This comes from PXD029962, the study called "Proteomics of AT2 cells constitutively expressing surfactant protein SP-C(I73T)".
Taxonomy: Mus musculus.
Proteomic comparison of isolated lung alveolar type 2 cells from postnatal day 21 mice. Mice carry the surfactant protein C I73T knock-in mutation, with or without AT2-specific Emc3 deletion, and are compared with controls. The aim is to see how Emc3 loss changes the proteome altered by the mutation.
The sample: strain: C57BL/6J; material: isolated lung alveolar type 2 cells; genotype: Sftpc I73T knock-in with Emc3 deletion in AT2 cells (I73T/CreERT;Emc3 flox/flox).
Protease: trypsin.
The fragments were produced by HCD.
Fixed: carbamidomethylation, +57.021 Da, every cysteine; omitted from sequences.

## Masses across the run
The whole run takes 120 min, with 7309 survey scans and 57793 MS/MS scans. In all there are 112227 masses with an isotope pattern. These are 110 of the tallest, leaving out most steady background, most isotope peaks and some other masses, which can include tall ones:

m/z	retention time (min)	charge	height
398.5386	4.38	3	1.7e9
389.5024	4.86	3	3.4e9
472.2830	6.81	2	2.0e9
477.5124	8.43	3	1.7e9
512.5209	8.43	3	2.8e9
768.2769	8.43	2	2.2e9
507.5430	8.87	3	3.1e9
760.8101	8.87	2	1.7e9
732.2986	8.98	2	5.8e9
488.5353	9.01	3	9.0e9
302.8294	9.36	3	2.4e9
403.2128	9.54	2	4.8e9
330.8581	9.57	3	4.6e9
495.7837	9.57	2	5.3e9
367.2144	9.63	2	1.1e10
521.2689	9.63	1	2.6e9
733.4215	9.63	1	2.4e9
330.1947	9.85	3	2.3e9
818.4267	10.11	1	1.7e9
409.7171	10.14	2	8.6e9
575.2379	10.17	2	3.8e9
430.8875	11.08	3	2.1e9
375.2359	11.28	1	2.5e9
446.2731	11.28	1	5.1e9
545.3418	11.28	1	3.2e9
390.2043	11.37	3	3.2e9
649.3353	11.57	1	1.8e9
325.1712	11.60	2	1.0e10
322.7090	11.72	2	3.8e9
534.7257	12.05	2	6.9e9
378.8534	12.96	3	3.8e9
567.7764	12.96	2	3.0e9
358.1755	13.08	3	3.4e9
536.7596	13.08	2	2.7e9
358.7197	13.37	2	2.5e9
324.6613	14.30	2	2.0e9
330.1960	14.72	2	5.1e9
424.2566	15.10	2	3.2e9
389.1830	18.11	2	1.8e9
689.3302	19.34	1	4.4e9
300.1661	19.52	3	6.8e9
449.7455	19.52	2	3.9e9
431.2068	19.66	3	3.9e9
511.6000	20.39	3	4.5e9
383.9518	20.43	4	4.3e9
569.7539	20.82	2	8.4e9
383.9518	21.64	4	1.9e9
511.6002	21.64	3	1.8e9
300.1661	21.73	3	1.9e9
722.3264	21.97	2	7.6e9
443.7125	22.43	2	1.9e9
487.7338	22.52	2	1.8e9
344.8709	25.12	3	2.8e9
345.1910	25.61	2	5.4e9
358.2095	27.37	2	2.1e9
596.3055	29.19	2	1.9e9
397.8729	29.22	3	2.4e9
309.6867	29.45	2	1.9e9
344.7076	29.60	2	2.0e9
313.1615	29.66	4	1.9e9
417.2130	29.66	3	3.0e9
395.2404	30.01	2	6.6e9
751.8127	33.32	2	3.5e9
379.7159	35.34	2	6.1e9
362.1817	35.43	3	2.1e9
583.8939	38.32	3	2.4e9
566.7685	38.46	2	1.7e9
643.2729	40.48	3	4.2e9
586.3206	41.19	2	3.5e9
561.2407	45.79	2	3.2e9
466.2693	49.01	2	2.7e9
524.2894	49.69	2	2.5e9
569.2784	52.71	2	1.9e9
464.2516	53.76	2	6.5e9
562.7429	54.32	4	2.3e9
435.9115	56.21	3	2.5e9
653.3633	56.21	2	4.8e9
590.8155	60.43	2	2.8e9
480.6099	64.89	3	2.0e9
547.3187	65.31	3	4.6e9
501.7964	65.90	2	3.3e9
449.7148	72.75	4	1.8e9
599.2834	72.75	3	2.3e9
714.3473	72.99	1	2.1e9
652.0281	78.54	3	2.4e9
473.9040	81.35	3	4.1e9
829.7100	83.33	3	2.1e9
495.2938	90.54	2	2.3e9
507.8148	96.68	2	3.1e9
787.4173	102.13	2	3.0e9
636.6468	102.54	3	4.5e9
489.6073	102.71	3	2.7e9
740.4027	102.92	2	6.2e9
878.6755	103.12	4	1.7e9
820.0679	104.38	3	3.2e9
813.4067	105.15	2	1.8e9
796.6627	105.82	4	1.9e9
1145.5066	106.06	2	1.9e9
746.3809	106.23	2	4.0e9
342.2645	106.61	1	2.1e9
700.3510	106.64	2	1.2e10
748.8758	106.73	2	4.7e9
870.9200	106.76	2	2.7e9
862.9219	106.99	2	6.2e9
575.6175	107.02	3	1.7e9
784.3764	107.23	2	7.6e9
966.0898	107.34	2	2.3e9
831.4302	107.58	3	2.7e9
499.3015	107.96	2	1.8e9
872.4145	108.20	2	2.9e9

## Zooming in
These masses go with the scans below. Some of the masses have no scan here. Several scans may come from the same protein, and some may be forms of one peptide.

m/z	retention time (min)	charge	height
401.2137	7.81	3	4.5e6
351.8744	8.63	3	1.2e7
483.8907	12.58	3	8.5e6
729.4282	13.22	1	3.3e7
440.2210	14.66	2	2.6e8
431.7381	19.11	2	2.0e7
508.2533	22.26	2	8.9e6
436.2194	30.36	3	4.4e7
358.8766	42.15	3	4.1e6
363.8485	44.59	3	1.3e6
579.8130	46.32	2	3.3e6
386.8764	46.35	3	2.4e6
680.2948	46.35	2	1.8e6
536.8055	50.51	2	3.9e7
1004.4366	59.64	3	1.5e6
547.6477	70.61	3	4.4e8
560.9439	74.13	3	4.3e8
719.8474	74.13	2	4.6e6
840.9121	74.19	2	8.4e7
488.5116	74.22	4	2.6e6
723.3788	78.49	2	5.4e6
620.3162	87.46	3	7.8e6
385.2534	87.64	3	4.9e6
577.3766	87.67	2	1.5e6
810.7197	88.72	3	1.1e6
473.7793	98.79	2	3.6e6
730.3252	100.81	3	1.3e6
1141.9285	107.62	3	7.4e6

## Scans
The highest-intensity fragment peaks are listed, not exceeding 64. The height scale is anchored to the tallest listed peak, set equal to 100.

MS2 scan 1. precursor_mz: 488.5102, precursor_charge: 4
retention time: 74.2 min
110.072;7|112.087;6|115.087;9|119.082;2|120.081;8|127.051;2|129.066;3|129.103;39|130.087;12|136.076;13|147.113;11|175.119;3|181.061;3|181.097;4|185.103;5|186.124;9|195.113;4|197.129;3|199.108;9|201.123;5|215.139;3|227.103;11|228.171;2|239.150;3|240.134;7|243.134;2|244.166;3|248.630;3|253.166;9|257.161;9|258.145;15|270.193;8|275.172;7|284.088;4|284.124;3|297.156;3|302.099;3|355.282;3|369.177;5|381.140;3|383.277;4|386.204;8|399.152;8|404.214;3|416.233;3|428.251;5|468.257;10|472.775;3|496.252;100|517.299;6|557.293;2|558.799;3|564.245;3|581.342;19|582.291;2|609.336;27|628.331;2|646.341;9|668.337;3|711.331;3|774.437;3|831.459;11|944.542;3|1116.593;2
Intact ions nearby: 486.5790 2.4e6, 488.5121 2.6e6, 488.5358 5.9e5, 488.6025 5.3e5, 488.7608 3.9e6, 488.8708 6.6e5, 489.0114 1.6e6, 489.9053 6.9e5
Fragment annotation: 112.087 -> imm(R-17), 129.103 -> y1-18, 130.087 -> y1-17, 147.113 -> y1, 186.124 -> int GK, 199.108 -> int PE-28, 215.139 -> int EI-28, 227.103 -> int PE, 243.134 -> int EI, 248.630 -> b4(2+), 257.161 -> y2-18, 258.145 -> y2-17, 270.193 -> int LR, 275.172 -> y2, 284.088 -> int EGD-18, 284.124 -> int PEG, 302.099 -> int EGD, 383.277 -> int LRL, 386.204 -> y3-18, 399.152 -> int PEGD, 404.214 -> y3, 416.233 -> y7(2+), 428.251 -> int LGKE, 468.257 -> a4, 472.775 -> y8(2+), 496.252 -> b4, 517.299 -> y4, 558.799 -> y10(2+), 581.342 -> a5, 609.336 -> b5, 628.331 -> y5-18, 646.341 -> y5, 774.437 -> y6, 831.459 -> y7, 944.542 -> y8, 1116.593 -> y10
Possible peptides:
  ED[Dehydrated]LRLPEGDLGKEIEQK	50%
  E[Dehydrated]DLRLPEGDLGKEIEQK	30%
  EDLRLPE[Dehydrated]GDLGKEIEQK	5%
The site of the modification is ambiguous.
Protein: Eukaryotic translation initiation factor 5A-1 (Eif5a, P63242)

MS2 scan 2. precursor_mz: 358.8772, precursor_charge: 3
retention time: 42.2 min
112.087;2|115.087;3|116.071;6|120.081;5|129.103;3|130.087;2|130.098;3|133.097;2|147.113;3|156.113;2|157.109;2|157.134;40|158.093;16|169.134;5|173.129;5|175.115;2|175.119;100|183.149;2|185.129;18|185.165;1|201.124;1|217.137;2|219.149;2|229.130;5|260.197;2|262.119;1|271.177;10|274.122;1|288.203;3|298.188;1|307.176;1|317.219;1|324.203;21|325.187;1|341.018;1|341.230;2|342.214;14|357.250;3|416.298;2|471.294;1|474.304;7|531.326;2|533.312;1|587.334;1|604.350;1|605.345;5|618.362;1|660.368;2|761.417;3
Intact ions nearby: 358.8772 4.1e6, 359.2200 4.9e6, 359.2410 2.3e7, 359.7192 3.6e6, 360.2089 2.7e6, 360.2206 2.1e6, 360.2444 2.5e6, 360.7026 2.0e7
Fragment annotation: 112.087 -> imm(R-17), 157.109 -> y1-18, 158.093 -> y1-17, 173.129 -> a2, 175.119 -> y1, 201.124 -> b2, 271.177 -> y2-17, 288.203 -> y2, 416.298 -> y3, 531.326 -> y4, 660.368 -> y5, 761.417 -> y6
Possible peptides:
  LSLTEDKLR	99%
Protein: POC1 centriolar protein homolog B (Poc1b, Q8BHD1)

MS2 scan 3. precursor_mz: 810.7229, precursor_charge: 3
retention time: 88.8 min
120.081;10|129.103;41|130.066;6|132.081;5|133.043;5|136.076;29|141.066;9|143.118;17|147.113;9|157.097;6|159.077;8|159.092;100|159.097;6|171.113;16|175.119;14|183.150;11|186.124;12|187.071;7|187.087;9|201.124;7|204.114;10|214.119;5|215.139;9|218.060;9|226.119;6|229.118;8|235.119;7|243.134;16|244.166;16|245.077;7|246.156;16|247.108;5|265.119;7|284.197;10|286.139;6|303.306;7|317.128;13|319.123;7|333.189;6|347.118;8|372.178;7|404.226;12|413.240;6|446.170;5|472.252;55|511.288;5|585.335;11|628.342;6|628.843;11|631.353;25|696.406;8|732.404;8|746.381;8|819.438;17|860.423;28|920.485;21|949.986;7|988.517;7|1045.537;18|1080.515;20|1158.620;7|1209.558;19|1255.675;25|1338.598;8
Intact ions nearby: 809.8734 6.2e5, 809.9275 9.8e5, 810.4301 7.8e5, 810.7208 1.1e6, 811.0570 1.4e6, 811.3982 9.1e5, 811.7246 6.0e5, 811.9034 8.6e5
Fragment annotation: 133.043 -> imm(C(cam)), 159.077 -> a2, 159.092 -> imm(W), 175.119 -> y1, 187.071 -> b2, 286.139 -> int GVE, 317.128 -> int CGV, 333.189 -> y3, 404.226 -> y4, 446.170 -> int CGVE, 628.342 -> y13(2+), 631.353 -> y7, 746.381 -> y8, 860.423 -> y9, 988.517 -> y10, 1045.537 -> y11, 1158.620 -> y12, 1255.675 -> y13
Possible peptides:
  GEWCGVELDEPLGKNDGAVAGTR	99%
Protein: CAP-Gly domain-containing linker protein 1 (Clip1, Q922J3) (or a close relative)
Further peaks fit a co-eluting peptide: AVLEECTSFIPEAR/2 at m/z 811.40, with 171.113 -> b2, 246.156 -> y2, 284.197 -> b3, 413.240 -> b4, 472.252 -> y4, 585.335 -> y5, 732.404 -> y6, 819.438 -> y7, 920.485 -> y8, 1080.515 -> y9, 1209.558 -> y10, 1338.598 -> y11

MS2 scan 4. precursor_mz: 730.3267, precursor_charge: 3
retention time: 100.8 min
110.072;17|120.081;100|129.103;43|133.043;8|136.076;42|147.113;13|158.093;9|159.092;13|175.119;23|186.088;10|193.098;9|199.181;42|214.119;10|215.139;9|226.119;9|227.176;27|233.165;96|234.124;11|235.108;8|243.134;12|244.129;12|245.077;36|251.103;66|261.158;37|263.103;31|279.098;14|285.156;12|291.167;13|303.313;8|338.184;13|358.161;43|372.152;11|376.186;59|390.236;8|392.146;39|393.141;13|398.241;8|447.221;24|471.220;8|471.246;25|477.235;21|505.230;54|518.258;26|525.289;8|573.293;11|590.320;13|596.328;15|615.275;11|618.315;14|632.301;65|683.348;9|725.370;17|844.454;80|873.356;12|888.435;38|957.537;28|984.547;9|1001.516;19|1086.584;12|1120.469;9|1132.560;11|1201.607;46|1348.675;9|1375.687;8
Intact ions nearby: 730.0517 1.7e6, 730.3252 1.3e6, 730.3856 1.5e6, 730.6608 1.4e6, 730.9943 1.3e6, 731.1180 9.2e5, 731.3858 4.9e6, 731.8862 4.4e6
Fragment annotation: 110.072 -> imm(H), 120.081 -> imm(F), 133.043 -> imm(C(cam)), 136.076 -> imm(Y), 158.093 -> y1-17, 175.119 -> y1, 251.103 -> a2, 279.098 -> b2, 393.141 -> b3, 477.235 -> int LYEA, 525.289 -> y4, 596.328 -> y5, 725.370 -> y6, 888.435 -> y7, 1001.516 -> y8, 1132.560 -> y9
Possible peptides:
  DYNFVNGSCMLYEANHVR	99%
Protein: Trans-1,2-dihydrobenzene-1,2-diol dehydrogenase (Dhdh, Q9DBB8)

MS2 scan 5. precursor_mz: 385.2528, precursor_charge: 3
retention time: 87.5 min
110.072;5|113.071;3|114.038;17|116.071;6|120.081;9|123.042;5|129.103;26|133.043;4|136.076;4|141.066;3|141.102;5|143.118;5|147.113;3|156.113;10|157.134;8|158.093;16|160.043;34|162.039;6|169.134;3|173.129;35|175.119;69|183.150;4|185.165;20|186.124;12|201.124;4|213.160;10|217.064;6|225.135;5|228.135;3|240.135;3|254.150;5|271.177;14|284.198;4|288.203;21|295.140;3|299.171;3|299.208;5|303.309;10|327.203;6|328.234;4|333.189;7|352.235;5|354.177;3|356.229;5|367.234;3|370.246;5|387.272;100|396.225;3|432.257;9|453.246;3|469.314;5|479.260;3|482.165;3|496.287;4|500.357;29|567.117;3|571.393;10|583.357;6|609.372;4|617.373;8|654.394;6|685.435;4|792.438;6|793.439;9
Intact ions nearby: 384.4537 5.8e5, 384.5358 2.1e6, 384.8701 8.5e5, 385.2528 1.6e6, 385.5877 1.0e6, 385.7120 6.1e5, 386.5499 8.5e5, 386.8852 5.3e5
Fragment annotation: 113.071 -> b3-18(2+), 158.093 -> y1-17, 175.119 -> y1, 185.165 -> int IV-28, 186.124 -> b2, 213.160 -> int IV, 225.135 -> b3-18, 228.135 -> int LN, 271.177 -> y2-17, 284.198 -> int GLL, 288.203 -> y2, 299.171 -> int LNA, 299.208 -> int KGL, 328.234 -> a4, 356.229 -> b4, 370.246 -> y3-17, 387.272 -> y3, 469.314 -> b5, 500.357 -> y4, 571.393 -> y5, 583.357 -> b6, 654.394 -> b7, 685.435 -> y6
Possible peptides:
  GKGLLNAIVIR	99%
Protein: Ornithine aminotransferase, mitochondrial (Oat, P29758)

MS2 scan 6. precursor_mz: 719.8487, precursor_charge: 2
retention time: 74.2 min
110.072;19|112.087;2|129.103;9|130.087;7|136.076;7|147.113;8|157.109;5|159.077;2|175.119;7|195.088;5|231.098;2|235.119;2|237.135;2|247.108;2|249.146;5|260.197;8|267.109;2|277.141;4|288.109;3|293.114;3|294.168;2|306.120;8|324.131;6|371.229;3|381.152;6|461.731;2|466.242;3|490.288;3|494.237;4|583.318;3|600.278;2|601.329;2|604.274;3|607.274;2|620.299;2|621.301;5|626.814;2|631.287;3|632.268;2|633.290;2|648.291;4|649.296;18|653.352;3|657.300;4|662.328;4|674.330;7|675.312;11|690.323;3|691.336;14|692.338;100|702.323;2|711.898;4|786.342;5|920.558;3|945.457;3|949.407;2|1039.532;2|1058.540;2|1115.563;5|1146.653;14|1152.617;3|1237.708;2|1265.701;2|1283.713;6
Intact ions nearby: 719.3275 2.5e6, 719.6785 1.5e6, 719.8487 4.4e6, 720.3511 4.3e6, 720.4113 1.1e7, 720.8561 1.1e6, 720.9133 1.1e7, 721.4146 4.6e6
Fragment annotation: 110.072 -> imm(H), 129.103 -> y1-18, 130.087 -> y1-17, 136.076 -> imm(Y), 147.113 -> y1, 159.077 -> a2, 260.197 -> y2, 306.120 -> b3-18, 324.131 -> b3, 371.229 -> y3-18, 381.152 -> b4, 466.242 -> a5, 490.288 -> y4, 494.237 -> b5, 626.814 -> y10(2+), 653.352 -> y5, 657.300 -> b6, 691.336 -> y11(2+), 786.342 -> b7, 945.457 -> y7, 949.407 -> b8, 1058.540 -> y8, 1115.563 -> y9
Possible peptides:
  GEHGLYEYTELK	99%
Protein: Aldehyde dehydrogenase 1A1 (Aldh1a1, P24549) (or a close relative)

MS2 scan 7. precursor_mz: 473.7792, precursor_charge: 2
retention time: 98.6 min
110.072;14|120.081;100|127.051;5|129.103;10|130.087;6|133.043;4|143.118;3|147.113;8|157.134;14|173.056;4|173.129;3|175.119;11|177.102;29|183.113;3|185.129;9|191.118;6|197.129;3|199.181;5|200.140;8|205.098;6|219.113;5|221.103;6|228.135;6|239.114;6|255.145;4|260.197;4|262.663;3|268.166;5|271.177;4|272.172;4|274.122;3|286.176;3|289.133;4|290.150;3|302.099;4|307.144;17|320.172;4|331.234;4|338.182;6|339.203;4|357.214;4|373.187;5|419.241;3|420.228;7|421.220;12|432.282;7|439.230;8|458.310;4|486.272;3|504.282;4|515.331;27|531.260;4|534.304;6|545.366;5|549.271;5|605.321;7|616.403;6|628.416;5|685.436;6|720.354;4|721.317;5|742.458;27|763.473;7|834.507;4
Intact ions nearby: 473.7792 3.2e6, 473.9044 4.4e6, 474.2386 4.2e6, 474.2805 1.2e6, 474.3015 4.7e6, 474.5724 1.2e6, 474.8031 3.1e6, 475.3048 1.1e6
Fragment annotation: 120.081 -> imm(F), 175.119 -> y1, 177.102 -> a2, 205.098 -> b2, 228.135 -> int GGI, 271.177 -> y2-17, 458.310 -> y4, 515.331 -> y5, 628.416 -> y6, 685.436 -> y7, 742.458 -> y8
Possible peptides:
  GFGGIGGILR	99%
Protein: Eukaryotic peptide chain release factor subunit 1 (Etf1, Q8BWY3)
Further peaks fit a co-eluting peptide: IAFAITAIK/2 at m/z 474.30, with 147.113 -> y1, 185.129 -> b2, 260.197 -> y2, 331.234 -> y3, 432.282 -> y4, 545.366 -> y5, 616.403 -> y6, 763.473 -> y7, 834.507 -> y8

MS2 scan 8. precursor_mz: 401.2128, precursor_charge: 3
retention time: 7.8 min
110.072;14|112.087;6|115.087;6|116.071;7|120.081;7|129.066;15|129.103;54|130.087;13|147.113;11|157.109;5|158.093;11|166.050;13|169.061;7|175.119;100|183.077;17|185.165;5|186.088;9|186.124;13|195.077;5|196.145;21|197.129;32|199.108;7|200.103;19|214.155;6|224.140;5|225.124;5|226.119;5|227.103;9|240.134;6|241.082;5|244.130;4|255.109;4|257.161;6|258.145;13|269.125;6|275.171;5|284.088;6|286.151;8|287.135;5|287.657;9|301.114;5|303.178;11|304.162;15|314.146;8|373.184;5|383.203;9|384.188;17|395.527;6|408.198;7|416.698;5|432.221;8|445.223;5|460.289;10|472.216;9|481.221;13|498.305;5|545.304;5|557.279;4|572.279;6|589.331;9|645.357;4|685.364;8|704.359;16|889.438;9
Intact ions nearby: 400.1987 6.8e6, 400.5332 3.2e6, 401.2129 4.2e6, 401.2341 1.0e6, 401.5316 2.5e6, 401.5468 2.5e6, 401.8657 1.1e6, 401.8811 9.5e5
Fragment annotation: 129.103 -> y1-18, 130.087 -> y1-17, 147.113 -> y1, 183.077 -> b2-17, 200.103 -> b2, 257.161 -> y2-18, 258.145 -> y2-17, 275.171 -> y2, 408.198 -> y7-17(2+), 445.223 -> y8(2+), 460.289 -> y4, 557.279 -> y10-17(2+), 589.331 -> y5, 704.359 -> y6, 889.438 -> y8
Possible peptides:
  AQLGQDEGKQK	99%
Protein: Histidine--tRNA ligase, cytoplasmic (Hars1, Q61035)

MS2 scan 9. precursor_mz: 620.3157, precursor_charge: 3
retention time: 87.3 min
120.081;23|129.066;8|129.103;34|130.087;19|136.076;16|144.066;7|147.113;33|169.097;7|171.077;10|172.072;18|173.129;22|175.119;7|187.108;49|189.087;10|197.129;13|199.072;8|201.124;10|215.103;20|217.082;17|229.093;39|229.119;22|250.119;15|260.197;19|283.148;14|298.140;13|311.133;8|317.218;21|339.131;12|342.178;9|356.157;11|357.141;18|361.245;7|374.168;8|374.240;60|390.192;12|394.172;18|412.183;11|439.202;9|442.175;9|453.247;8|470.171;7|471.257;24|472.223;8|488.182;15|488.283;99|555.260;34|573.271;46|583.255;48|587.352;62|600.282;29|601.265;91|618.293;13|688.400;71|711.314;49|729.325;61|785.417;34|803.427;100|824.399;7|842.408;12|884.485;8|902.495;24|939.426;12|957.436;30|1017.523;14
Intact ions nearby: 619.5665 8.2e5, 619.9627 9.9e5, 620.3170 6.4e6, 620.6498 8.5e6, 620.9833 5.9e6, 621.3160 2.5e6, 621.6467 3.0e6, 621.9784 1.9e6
Fragment annotation: 129.103 -> y1-18, 130.087 -> y1-17, 147.113 -> y1, 169.097 -> int S[Dehydrated]V, 172.072 -> int NG, 173.129 -> int TV-28, 187.108 -> int VD-28, 189.087 -> int DT-28, 199.072 -> int DT-18, 201.124 -> int TV, 215.103 -> int VD, 217.082 -> int DT, 229.093 -> int NGG, 260.197 -> y2, 317.218 -> y3, 342.178 -> int NGGL, 374.240 -> y4, 471.257 -> y5-17, 488.283 -> y5, 587.352 -> y6, 688.400 -> y7, 785.417 -> y8-18, 803.427 -> y8, 824.399 -> b8-18, 842.408 -> b8, 884.485 -> y9-18, 902.495 -> y9, 939.426 -> b9-18, 957.436 -> b9, 1017.523 -> y10
Possible peptides:
  EGS[Dehydrated]VM[Oxidation]LQVDVDTVNGGLK	50%
  E[Dehydrated]GSVM[Oxidation]LQVDVDTVNGGLK	30%
The site of the modification is ambiguous.
Protein: Selenium-binding protein 2 (Selenbp2, Q63836)

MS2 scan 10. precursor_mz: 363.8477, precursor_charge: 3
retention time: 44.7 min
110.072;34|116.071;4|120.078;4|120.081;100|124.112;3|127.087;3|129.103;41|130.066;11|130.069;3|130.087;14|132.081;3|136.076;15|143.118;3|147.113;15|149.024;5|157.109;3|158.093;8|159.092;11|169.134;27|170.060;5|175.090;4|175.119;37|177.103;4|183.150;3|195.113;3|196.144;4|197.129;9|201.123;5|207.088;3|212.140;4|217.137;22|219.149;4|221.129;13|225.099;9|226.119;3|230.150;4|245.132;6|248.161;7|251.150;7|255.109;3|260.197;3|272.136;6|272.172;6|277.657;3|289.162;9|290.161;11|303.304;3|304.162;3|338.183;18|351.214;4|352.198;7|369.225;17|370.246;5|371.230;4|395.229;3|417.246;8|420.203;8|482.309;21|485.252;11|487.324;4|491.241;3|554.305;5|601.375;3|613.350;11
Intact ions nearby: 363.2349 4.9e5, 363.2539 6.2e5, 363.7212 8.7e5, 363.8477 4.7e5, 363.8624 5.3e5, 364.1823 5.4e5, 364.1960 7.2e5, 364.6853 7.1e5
Fragment annotation: 110.072 -> imm(H), 120.081 -> imm(F), 157.109 -> y1-18, 158.093 -> y1-17, 175.119 -> y1, 207.088 -> b2-18, 225.099 -> b2, 272.136 -> y2-17, 289.162 -> y2, 338.183 -> b3, 420.203 -> y3, 485.252 -> b4, 491.241 -> y4
Possible peptides:
  HSLFNAMNR	99%
Protein: Mid1-interacting protein 1 (Mid1ip1, Q9CQ20)

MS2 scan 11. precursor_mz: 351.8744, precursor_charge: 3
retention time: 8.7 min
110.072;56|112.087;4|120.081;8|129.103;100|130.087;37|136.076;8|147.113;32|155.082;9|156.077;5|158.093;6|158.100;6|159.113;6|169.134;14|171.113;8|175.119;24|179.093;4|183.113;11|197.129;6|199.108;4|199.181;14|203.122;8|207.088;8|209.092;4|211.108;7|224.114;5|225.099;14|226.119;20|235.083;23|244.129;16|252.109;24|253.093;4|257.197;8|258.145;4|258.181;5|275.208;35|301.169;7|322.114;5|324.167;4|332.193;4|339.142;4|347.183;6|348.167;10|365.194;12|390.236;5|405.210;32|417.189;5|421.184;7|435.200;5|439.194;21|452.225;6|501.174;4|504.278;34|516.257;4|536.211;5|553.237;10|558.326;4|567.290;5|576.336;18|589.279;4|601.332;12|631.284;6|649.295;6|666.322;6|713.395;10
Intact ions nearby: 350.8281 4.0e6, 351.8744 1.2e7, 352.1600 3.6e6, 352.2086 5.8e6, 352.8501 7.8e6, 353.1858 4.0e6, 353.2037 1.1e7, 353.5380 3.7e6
Fragment annotation: 110.072 -> imm(H), 129.103 -> y1-18, 130.087 -> y1-17, 147.113 -> y1, 199.181 -> a2, 257.197 -> y2-18, 258.181 -> y2-17, 275.208 -> y2, 324.167 -> int HSV, 339.142 -> int NHS, 365.194 -> int LNH, 390.236 -> y3, 439.194 -> int HSVD, 452.225 -> int LNHS, 558.326 -> y5-18, 576.336 -> y5, 713.395 -> y6
Possible peptides:
  ILNHSVDKK	99%
Protein: Chromodomain-helicase-DNA-binding protein 4 (Chd4, Q6PDQ2)

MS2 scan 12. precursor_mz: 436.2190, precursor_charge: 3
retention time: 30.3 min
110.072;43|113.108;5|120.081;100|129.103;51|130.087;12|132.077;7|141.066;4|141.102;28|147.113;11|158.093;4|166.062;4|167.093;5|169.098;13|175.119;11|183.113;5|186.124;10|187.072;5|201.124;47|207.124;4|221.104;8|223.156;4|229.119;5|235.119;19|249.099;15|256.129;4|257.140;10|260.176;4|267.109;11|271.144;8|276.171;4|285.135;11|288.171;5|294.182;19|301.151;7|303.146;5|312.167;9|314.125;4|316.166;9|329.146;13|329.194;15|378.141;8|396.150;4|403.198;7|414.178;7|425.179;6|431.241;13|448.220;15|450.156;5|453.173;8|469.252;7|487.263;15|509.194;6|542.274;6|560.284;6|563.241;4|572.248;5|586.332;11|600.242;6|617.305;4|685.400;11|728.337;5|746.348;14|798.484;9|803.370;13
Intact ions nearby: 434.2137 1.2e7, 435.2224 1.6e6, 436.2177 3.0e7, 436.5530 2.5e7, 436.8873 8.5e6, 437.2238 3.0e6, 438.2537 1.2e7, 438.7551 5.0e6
Fragment annotation: -
Possible peptides: unassigned

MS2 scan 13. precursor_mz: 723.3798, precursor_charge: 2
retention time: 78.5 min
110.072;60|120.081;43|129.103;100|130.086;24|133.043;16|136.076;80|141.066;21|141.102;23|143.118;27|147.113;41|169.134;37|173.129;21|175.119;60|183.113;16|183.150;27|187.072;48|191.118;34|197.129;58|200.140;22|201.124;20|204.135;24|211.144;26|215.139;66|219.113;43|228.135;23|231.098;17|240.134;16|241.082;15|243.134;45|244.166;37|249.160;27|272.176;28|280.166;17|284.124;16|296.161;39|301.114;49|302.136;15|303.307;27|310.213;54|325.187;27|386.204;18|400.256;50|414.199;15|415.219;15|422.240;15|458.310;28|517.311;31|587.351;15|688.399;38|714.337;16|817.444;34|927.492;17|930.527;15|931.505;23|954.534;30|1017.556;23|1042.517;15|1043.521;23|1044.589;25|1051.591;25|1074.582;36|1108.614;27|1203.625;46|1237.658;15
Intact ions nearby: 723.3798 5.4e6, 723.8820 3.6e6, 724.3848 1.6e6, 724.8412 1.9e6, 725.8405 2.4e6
Fragment annotation: 175.119 -> y1, 215.139 -> a2, 243.134 -> b2, 458.310 -> y4, 587.351 -> y5, 688.399 -> y6, 817.444 -> y7, 930.527 -> y8, 1017.556 -> y9, 1074.582 -> y10, 1203.625 -> y11
Possible peptides:
  IEEGSLETEGLLR	99%
Protein: Rho GTPase-activating protein 18 (Arhgap18, Q8K0Q5)

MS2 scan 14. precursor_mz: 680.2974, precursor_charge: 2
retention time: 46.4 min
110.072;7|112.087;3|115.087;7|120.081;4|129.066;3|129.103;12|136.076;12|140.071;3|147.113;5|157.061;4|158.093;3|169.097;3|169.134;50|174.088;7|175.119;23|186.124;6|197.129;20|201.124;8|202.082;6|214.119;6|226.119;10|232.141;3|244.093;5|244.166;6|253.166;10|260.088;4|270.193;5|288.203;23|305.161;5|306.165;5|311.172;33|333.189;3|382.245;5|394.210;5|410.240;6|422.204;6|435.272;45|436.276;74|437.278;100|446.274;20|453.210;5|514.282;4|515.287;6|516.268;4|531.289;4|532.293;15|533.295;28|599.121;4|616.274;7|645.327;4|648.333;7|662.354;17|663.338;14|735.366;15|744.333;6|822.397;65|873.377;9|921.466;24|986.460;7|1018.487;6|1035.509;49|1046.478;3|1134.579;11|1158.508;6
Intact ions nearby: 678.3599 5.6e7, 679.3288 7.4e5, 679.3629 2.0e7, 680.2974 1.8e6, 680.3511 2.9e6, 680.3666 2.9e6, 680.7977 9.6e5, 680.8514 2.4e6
Fragment annotation: 112.087 -> imm(R-17), 136.076 -> imm(Y), 158.093 -> y1-17, 174.088 -> a2, 175.119 -> y1, 202.082 -> b2, 453.210 -> y3, 616.274 -> y4, 744.333 -> y5, 873.377 -> y6, 986.460 -> y7, 1158.508 -> y9
Possible peptides:
  NSGDLEQYYDR	90%
Protein: Adenylate kinase 8 (Ak8, Q32M07)
Further peaks fit a co-eluting peptide: GAPVNVSSSDLTGR/2 at m/z 680.35, with 129.066 -> b2, 226.119 -> b3, 232.141 -> y2, 333.189 -> y3, 446.274 -> y4, 648.333 -> y6, 735.366 -> y7, 822.397 -> y8, 921.466 -> y9, 1035.509 -> y10, 1134.579 -> y11

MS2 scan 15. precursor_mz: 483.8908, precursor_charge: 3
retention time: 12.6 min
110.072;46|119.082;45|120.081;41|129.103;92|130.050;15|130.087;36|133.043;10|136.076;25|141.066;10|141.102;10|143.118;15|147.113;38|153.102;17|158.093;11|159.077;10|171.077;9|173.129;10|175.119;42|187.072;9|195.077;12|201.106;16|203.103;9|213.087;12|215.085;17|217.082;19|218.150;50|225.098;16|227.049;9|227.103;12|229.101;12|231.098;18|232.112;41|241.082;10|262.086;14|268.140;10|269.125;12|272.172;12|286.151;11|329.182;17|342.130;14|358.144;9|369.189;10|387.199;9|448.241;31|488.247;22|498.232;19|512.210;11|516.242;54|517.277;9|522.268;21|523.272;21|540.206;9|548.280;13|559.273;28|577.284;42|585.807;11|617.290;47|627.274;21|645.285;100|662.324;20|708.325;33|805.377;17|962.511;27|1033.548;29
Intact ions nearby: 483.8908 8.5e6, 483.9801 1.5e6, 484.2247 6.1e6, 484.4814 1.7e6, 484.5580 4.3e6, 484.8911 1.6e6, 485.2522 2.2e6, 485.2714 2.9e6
Fragment annotation: 129.103 -> y1-18, 130.087 -> y1-17, 147.113 -> y1, 218.150 -> y2, 268.140 -> b2-18, 269.125 -> b2-17, 286.151 -> b2, 329.182 -> y3-18, 358.144 -> int EPM, 369.189 -> b3-18, 387.199 -> b3, 448.241 -> y4, 488.247 -> a4, 498.232 -> b4-18, 516.242 -> b4, 559.273 -> y5-18, 577.284 -> y5, 617.290 -> a5, 627.274 -> b5-18, 645.285 -> b5, 708.325 -> y6, 805.377 -> y7
Possible peptides:
  ERTEEPMETEAK	99%
Protein: Chromodomain-helicase-DNA-binding protein 4 (Chd4, Q6PDQ2)

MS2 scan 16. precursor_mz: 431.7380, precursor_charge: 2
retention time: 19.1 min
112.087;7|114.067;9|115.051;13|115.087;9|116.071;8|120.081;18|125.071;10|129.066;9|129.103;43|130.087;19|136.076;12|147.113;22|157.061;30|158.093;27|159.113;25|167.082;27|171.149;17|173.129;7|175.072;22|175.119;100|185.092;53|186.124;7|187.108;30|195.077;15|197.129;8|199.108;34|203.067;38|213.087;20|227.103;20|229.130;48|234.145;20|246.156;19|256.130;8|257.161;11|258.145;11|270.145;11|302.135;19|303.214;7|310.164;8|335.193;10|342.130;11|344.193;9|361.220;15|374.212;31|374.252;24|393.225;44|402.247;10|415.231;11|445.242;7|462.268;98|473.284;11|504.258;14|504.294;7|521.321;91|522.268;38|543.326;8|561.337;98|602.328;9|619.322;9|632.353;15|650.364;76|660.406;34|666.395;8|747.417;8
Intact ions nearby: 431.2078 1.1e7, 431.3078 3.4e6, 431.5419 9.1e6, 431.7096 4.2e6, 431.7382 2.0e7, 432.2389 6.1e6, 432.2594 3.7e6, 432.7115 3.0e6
Fragment annotation: 112.087 -> imm(R-17), 158.093 -> y1-17, 175.072 -> a2, 175.119 -> y1, 203.067 -> b2, 257.161 -> y2-17, 302.135 -> b3, 344.193 -> y3-17, 361.220 -> y3, 445.242 -> y4-17, 462.268 -> y4, 543.326 -> y5-18, 561.337 -> y5, 660.406 -> y6
Possible peptides:
  SDVVTSVR	99%
Protein: Ornithine aminotransferase, mitochondrial (Oat, P29758)

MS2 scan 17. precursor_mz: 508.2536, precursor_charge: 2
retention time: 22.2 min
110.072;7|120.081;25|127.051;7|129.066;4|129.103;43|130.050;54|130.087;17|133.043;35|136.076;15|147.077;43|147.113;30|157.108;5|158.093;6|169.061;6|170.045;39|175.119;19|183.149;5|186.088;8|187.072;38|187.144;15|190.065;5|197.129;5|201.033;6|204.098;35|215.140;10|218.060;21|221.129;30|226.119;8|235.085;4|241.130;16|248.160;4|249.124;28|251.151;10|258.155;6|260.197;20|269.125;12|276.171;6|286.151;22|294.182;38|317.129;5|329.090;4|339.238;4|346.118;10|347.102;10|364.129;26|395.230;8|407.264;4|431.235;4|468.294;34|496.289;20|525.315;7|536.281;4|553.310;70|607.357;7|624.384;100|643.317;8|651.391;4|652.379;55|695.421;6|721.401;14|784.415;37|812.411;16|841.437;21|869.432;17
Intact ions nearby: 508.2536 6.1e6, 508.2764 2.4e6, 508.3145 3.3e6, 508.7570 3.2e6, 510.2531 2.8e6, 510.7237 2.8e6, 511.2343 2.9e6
Fragment annotation: 129.066 -> y1-18, 130.050 -> y1-17, 133.043 -> imm(C(cam)), 147.077 -> y1, 186.088 -> y2-18, 187.072 -> y2-17, 204.098 -> y2, 258.155 -> a2, 269.125 -> b2-17, 286.151 -> b2, 317.129 -> int GVC, 346.118 -> y3-18, 347.102 -> y3-17, 364.129 -> y3, 468.294 -> a4, 496.289 -> b4, 525.315 -> a5, 536.281 -> b5-17, 553.310 -> b5, 624.384 -> a6, 652.379 -> b6, 784.415 -> a7, 812.411 -> b7, 841.437 -> a8, 869.432 -> b8
Possible peptides:
  REPIGVCGQ	99%
Protein: Aldehyde dehydrogenase 1A1 (Aldh1a1, P24549) (or a close relative)

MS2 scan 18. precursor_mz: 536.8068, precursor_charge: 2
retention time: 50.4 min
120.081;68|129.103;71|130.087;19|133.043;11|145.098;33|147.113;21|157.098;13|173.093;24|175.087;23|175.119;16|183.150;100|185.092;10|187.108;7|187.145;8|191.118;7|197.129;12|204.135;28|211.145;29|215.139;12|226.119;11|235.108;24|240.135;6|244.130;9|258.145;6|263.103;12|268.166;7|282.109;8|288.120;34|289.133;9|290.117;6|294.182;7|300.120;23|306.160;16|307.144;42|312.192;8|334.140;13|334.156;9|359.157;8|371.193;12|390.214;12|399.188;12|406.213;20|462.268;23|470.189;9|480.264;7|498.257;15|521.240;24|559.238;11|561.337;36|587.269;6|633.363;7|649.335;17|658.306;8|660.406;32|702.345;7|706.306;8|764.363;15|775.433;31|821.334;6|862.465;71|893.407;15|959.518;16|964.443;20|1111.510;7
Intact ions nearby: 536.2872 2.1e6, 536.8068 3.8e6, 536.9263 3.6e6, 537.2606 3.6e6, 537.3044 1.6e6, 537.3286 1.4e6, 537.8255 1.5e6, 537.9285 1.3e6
Against scan 16, this peptide measures about 210.14 Da heavier. Recurring here: that scan's y1, y4, y5 and y6.
Fragment annotation: 175.119 -> y1, 183.150 -> a2, 211.145 -> b2, 282.109 -> int PSD-18, 300.120 -> int PSD, 399.188 -> int PSDV, 462.268 -> y4, 480.264 -> y9(2+), 498.257 -> int PSDVV, 561.337 -> y5, 660.406 -> y6, 775.433 -> y7, 862.465 -> y8, 959.518 -> y9
Possible peptides:
  LPSDVVTSVR	99%
Protein: Ornithine aminotransferase, mitochondrial (Oat, P29758)

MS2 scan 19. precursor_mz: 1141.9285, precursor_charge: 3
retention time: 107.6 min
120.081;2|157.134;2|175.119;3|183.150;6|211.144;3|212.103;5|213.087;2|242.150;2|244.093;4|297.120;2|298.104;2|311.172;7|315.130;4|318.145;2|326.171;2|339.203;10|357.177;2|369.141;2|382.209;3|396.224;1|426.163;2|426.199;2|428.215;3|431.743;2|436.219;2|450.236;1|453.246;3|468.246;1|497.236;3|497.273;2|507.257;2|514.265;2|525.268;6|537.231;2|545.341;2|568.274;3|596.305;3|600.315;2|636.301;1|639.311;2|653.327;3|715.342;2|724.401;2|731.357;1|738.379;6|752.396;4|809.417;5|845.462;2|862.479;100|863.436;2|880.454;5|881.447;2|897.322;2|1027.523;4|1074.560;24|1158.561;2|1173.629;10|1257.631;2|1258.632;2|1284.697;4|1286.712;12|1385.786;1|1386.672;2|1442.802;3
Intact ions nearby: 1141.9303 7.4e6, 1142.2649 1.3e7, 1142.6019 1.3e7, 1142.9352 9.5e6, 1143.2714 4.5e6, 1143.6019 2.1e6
Fragment annotation: 120.081 -> imm(F), 157.134 -> a2, 175.119 -> y1, 183.150 -> int PI-28, 211.144 -> int PI, 212.103 -> int PN, 213.087 -> int DP, 242.150 -> int LQ, 244.093 -> int QD, 297.120 -> int QGE-18, 311.172 -> int PNV, 315.130 -> int QGE, 318.145 -> int PGY, 326.171 -> int VEP, 339.203 -> int PIQ, 357.177 -> int LQD, 382.209 -> int PNVA, 396.224 -> int PIQG, 426.199 -> int DPNV, 428.215 -> b4, 431.743 -> y8(2+), 453.246 -> int PNVAA, 468.246 -> int EPIQ, 497.273 -> a5, 507.257 -> b5-18, 525.268 -> b5, 545.341 -> y5, 596.305 -> int PIQGEA, 600.315 -> int PNVAAF, 639.311 -> b6, 738.379 -> b7, 809.417 -> b8, 862.479 -> y8, 880.454 -> b9, 1027.523 -> b10, 1074.560 -> y10, 1158.561 -> b11, 1173.629 -> y11, 1257.631 -> b12, 1258.632 -> b12 13C, 1286.712 -> y12, 1385.786 -> y13, 1386.672 -> b13, 1442.802 -> y14
Possible peptides:
  ALQDPNVAAFMVEPIQGEAGVIVPDPGYLTGVR	99%
Protein: Ornithine aminotransferase, mitochondrial (Oat, P29758)

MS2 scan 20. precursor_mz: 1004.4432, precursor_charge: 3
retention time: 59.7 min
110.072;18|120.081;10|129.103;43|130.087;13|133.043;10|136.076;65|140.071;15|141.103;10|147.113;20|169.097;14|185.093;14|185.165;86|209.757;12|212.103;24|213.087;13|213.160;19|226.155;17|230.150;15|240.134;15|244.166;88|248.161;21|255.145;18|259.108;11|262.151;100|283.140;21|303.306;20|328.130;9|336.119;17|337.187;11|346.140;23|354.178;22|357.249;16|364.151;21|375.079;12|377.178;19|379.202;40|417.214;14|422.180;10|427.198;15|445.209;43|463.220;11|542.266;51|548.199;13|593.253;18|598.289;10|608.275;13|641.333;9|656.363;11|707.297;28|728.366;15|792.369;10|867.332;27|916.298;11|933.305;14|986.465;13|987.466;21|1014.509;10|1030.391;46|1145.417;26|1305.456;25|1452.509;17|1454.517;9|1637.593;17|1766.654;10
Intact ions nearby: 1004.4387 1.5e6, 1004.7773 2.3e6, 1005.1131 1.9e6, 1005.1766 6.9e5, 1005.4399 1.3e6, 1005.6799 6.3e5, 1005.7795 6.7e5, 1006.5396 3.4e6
Fragment annotation: 110.072 -> imm(H), 120.081 -> imm(F), 133.043 -> imm(C(cam)), 136.076 -> imm(Y), 185.165 -> a2, 212.103 -> int GGP, 213.160 -> b2, 240.134 -> int PAA, 262.151 -> y2, 283.140 -> int GGPA, 377.178 -> y3, 593.253 -> y5, 707.297 -> y6, 867.332 -> y7, 1014.509 -> b12-18, 1030.391 -> y8, 1145.417 -> y9, 1305.456 -> y10, 1452.509 -> y11, 1637.593 -> y13
Possible peptides:
  LVGGPAAQGSGHTIQGQFCDYCNSEDSR	90%
Protein: Laminin subunit alpha-3 (Lama3, Q61789)

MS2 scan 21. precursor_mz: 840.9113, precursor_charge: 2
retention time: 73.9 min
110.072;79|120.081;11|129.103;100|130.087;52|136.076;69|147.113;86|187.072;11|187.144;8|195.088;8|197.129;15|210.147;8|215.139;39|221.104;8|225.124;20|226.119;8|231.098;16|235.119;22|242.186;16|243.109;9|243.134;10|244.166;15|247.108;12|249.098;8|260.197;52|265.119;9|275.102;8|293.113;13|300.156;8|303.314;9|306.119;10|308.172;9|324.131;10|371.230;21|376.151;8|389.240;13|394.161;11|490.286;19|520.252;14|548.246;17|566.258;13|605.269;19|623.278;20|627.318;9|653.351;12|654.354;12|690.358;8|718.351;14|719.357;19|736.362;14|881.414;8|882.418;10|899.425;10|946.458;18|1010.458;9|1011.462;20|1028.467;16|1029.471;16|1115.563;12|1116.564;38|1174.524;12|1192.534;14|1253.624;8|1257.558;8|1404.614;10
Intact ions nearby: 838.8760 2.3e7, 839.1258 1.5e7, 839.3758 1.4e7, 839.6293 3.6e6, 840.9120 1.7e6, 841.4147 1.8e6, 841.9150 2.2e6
Against scan 6, the neutral mass is about 242.13 Da heavier. Recurring here: scan 6's y1, y2, y4, y5 and y9. Moved by the same mass: scan 6's b3 to 566.258 (b5 here), b4 to 623.278 (b6 here), b5 to 736.362 (b7 here), b6 to 899.425 (b8 here), b7 to 1028.467 (b9 here).
Fragment annotation: 110.072 -> imm(H), 129.103 -> y1-18, 130.087 -> y1-17, 136.076 -> imm(Y), 147.113 -> y1, 187.072 -> int GE, 195.088 -> int HG, 215.139 -> a2, 225.124 -> b2-18, 231.098 -> int TE, 242.186 -> y2-18, 243.134 -> b2, 247.108 -> int YT-18, 260.197 -> y2, 265.119 -> int YT, 275.102 -> int YE-18, 293.113 -> int YE, 300.156 -> b3, 306.119 -> int GEH-18, 308.172 -> int HGL, 324.131 -> int GEH, 371.230 -> y3-18, 376.151 -> int EYT-18, 389.240 -> y3, 394.161 -> int EYT, 490.286 -> y4, 548.246 -> b5-18, 566.258 -> b5, 605.269 -> b6-18, 623.278 -> b6, 653.351 -> y5, 718.351 -> b7-18, 736.362 -> b7, 881.414 -> b8-18, 899.425 -> b8, 1010.458 -> b9-18, 1028.467 -> b9, 1029.471 -> b9 13C, 1115.563 -> y9
Possible peptides:
  ELGEHGLYEYTELK	99%
Protein: Aldehyde dehydrogenase 1A1 (Aldh1a1, P24549) (or a close relative)

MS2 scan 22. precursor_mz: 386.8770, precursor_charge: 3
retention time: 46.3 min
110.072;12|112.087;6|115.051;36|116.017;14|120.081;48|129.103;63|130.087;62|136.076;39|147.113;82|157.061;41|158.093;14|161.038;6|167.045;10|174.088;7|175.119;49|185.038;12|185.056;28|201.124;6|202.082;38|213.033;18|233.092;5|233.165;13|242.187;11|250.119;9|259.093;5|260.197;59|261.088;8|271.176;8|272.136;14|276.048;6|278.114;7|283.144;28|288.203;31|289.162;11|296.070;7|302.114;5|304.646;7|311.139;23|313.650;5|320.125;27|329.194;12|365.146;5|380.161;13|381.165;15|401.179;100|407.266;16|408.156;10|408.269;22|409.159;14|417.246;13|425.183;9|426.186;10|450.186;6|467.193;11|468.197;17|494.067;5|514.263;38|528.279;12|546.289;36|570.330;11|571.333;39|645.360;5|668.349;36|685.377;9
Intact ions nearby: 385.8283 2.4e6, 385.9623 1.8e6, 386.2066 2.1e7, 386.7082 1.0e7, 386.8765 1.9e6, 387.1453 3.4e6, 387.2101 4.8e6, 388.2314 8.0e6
Fragment annotation: 112.087 -> imm(R-17), 158.093 -> y1-17, 175.119 -> y1, 271.176 -> y2-17, 288.203 -> y2, 401.179 -> b3, 417.246 -> y3, 514.263 -> b4, 528.279 -> y4-18, 546.289 -> y4, 645.360 -> y5
Possible peptides:
  REDLVEEIR	99%
Protein: Histidine--tRNA ligase, cytoplasmic (Hars1, Q61035)

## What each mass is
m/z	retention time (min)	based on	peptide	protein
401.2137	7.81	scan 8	AQLGQDEGKQK	Hars1
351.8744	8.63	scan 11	ILNHSVDKK	Chd4
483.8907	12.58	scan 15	ERTEEPMETEAK	Chd4
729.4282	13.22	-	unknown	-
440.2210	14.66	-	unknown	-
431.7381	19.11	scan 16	SDVVTSVR	Oat
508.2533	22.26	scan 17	REPIGVCGQ	Aldh1a1 (or a close relative)
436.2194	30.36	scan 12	unknown	-
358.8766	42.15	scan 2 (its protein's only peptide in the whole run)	LSLTEDKLR	Poc1b (rests on one peptide)
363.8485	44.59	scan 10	HSLFNAMNR	Mid1ip1
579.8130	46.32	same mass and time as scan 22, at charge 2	REDLVEEIR	Hars1
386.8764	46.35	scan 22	REDLVEEIR	Hars1
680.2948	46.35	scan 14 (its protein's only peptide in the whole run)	NSGDLEQYYDR	Ak8 (rests on one peptide)
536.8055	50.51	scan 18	LPSDVVTSVR	Oat
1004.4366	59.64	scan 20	LVGGPAAQGSGHTIQGQFCDYCNSEDSR	Lama3
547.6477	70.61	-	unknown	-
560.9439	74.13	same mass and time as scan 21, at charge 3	ELGEHGLYEYTELK	Aldh1a1 (or a close relative)
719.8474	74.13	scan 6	GEHGLYEYTELK	Aldh1a1 (or a close relative)
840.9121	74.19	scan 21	ELGEHGLYEYTELK	Aldh1a1 (or a close relative)
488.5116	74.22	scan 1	ED[Dehydrated]LRLPEGDLGKEIEQK (site uncertain)	Eif5a
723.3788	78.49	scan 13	IEEGSLETEGLLR	Arhgap18
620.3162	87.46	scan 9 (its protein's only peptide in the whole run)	EGS[Dehydrated]VM[Oxidation]LQVDVDTVNGGLK (site uncertain)	Selenbp2 (rests on one peptide)
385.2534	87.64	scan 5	GKGLLNAIVIR	Oat
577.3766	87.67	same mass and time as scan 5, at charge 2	GKGLLNAIVIR	Oat
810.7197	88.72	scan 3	GEWCGVELDEPLGKNDGAVAGTR	Clip1 (or a close relative)
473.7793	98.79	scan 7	GFGGIGGILR	Etf1
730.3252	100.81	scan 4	DYNFVNGSCMLYEANHVR	Dhdh
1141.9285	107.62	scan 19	ALQDPNVAAFMVEPIQGEAGVIVPDPGYLTGVR	Oat

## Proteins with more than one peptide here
- Scans 5, 16, 18 and 19: 4 peptides of Ornithine aminotransferase, mitochondrial (Oat, P29758). These scans cover residues 218-250 and 363-383 of its 439 residues.
- Scans 6, 17 and 21: 3 peptides of Aldehyde dehydrogenase 1A1 (Aldh1a1, P24549). These scans cover residues 157-165 and 477-490 of its 501 residues. Each could also come from a close relative.
- Scans 8 and 22: 2 peptides of Histidine--tRNA ligase, cytoplasmic (Hars1, Q61035). These scans cover residues 43-53 and 491-499 of its 509 residues.
- Scans 11 and 15: 2 peptides of Chromodomain-helicase-DNA-binding protein 4 (Chd4, Q6PDQ2). These scans cover residues 620-628 and 1628-1639 of its 1915 residues.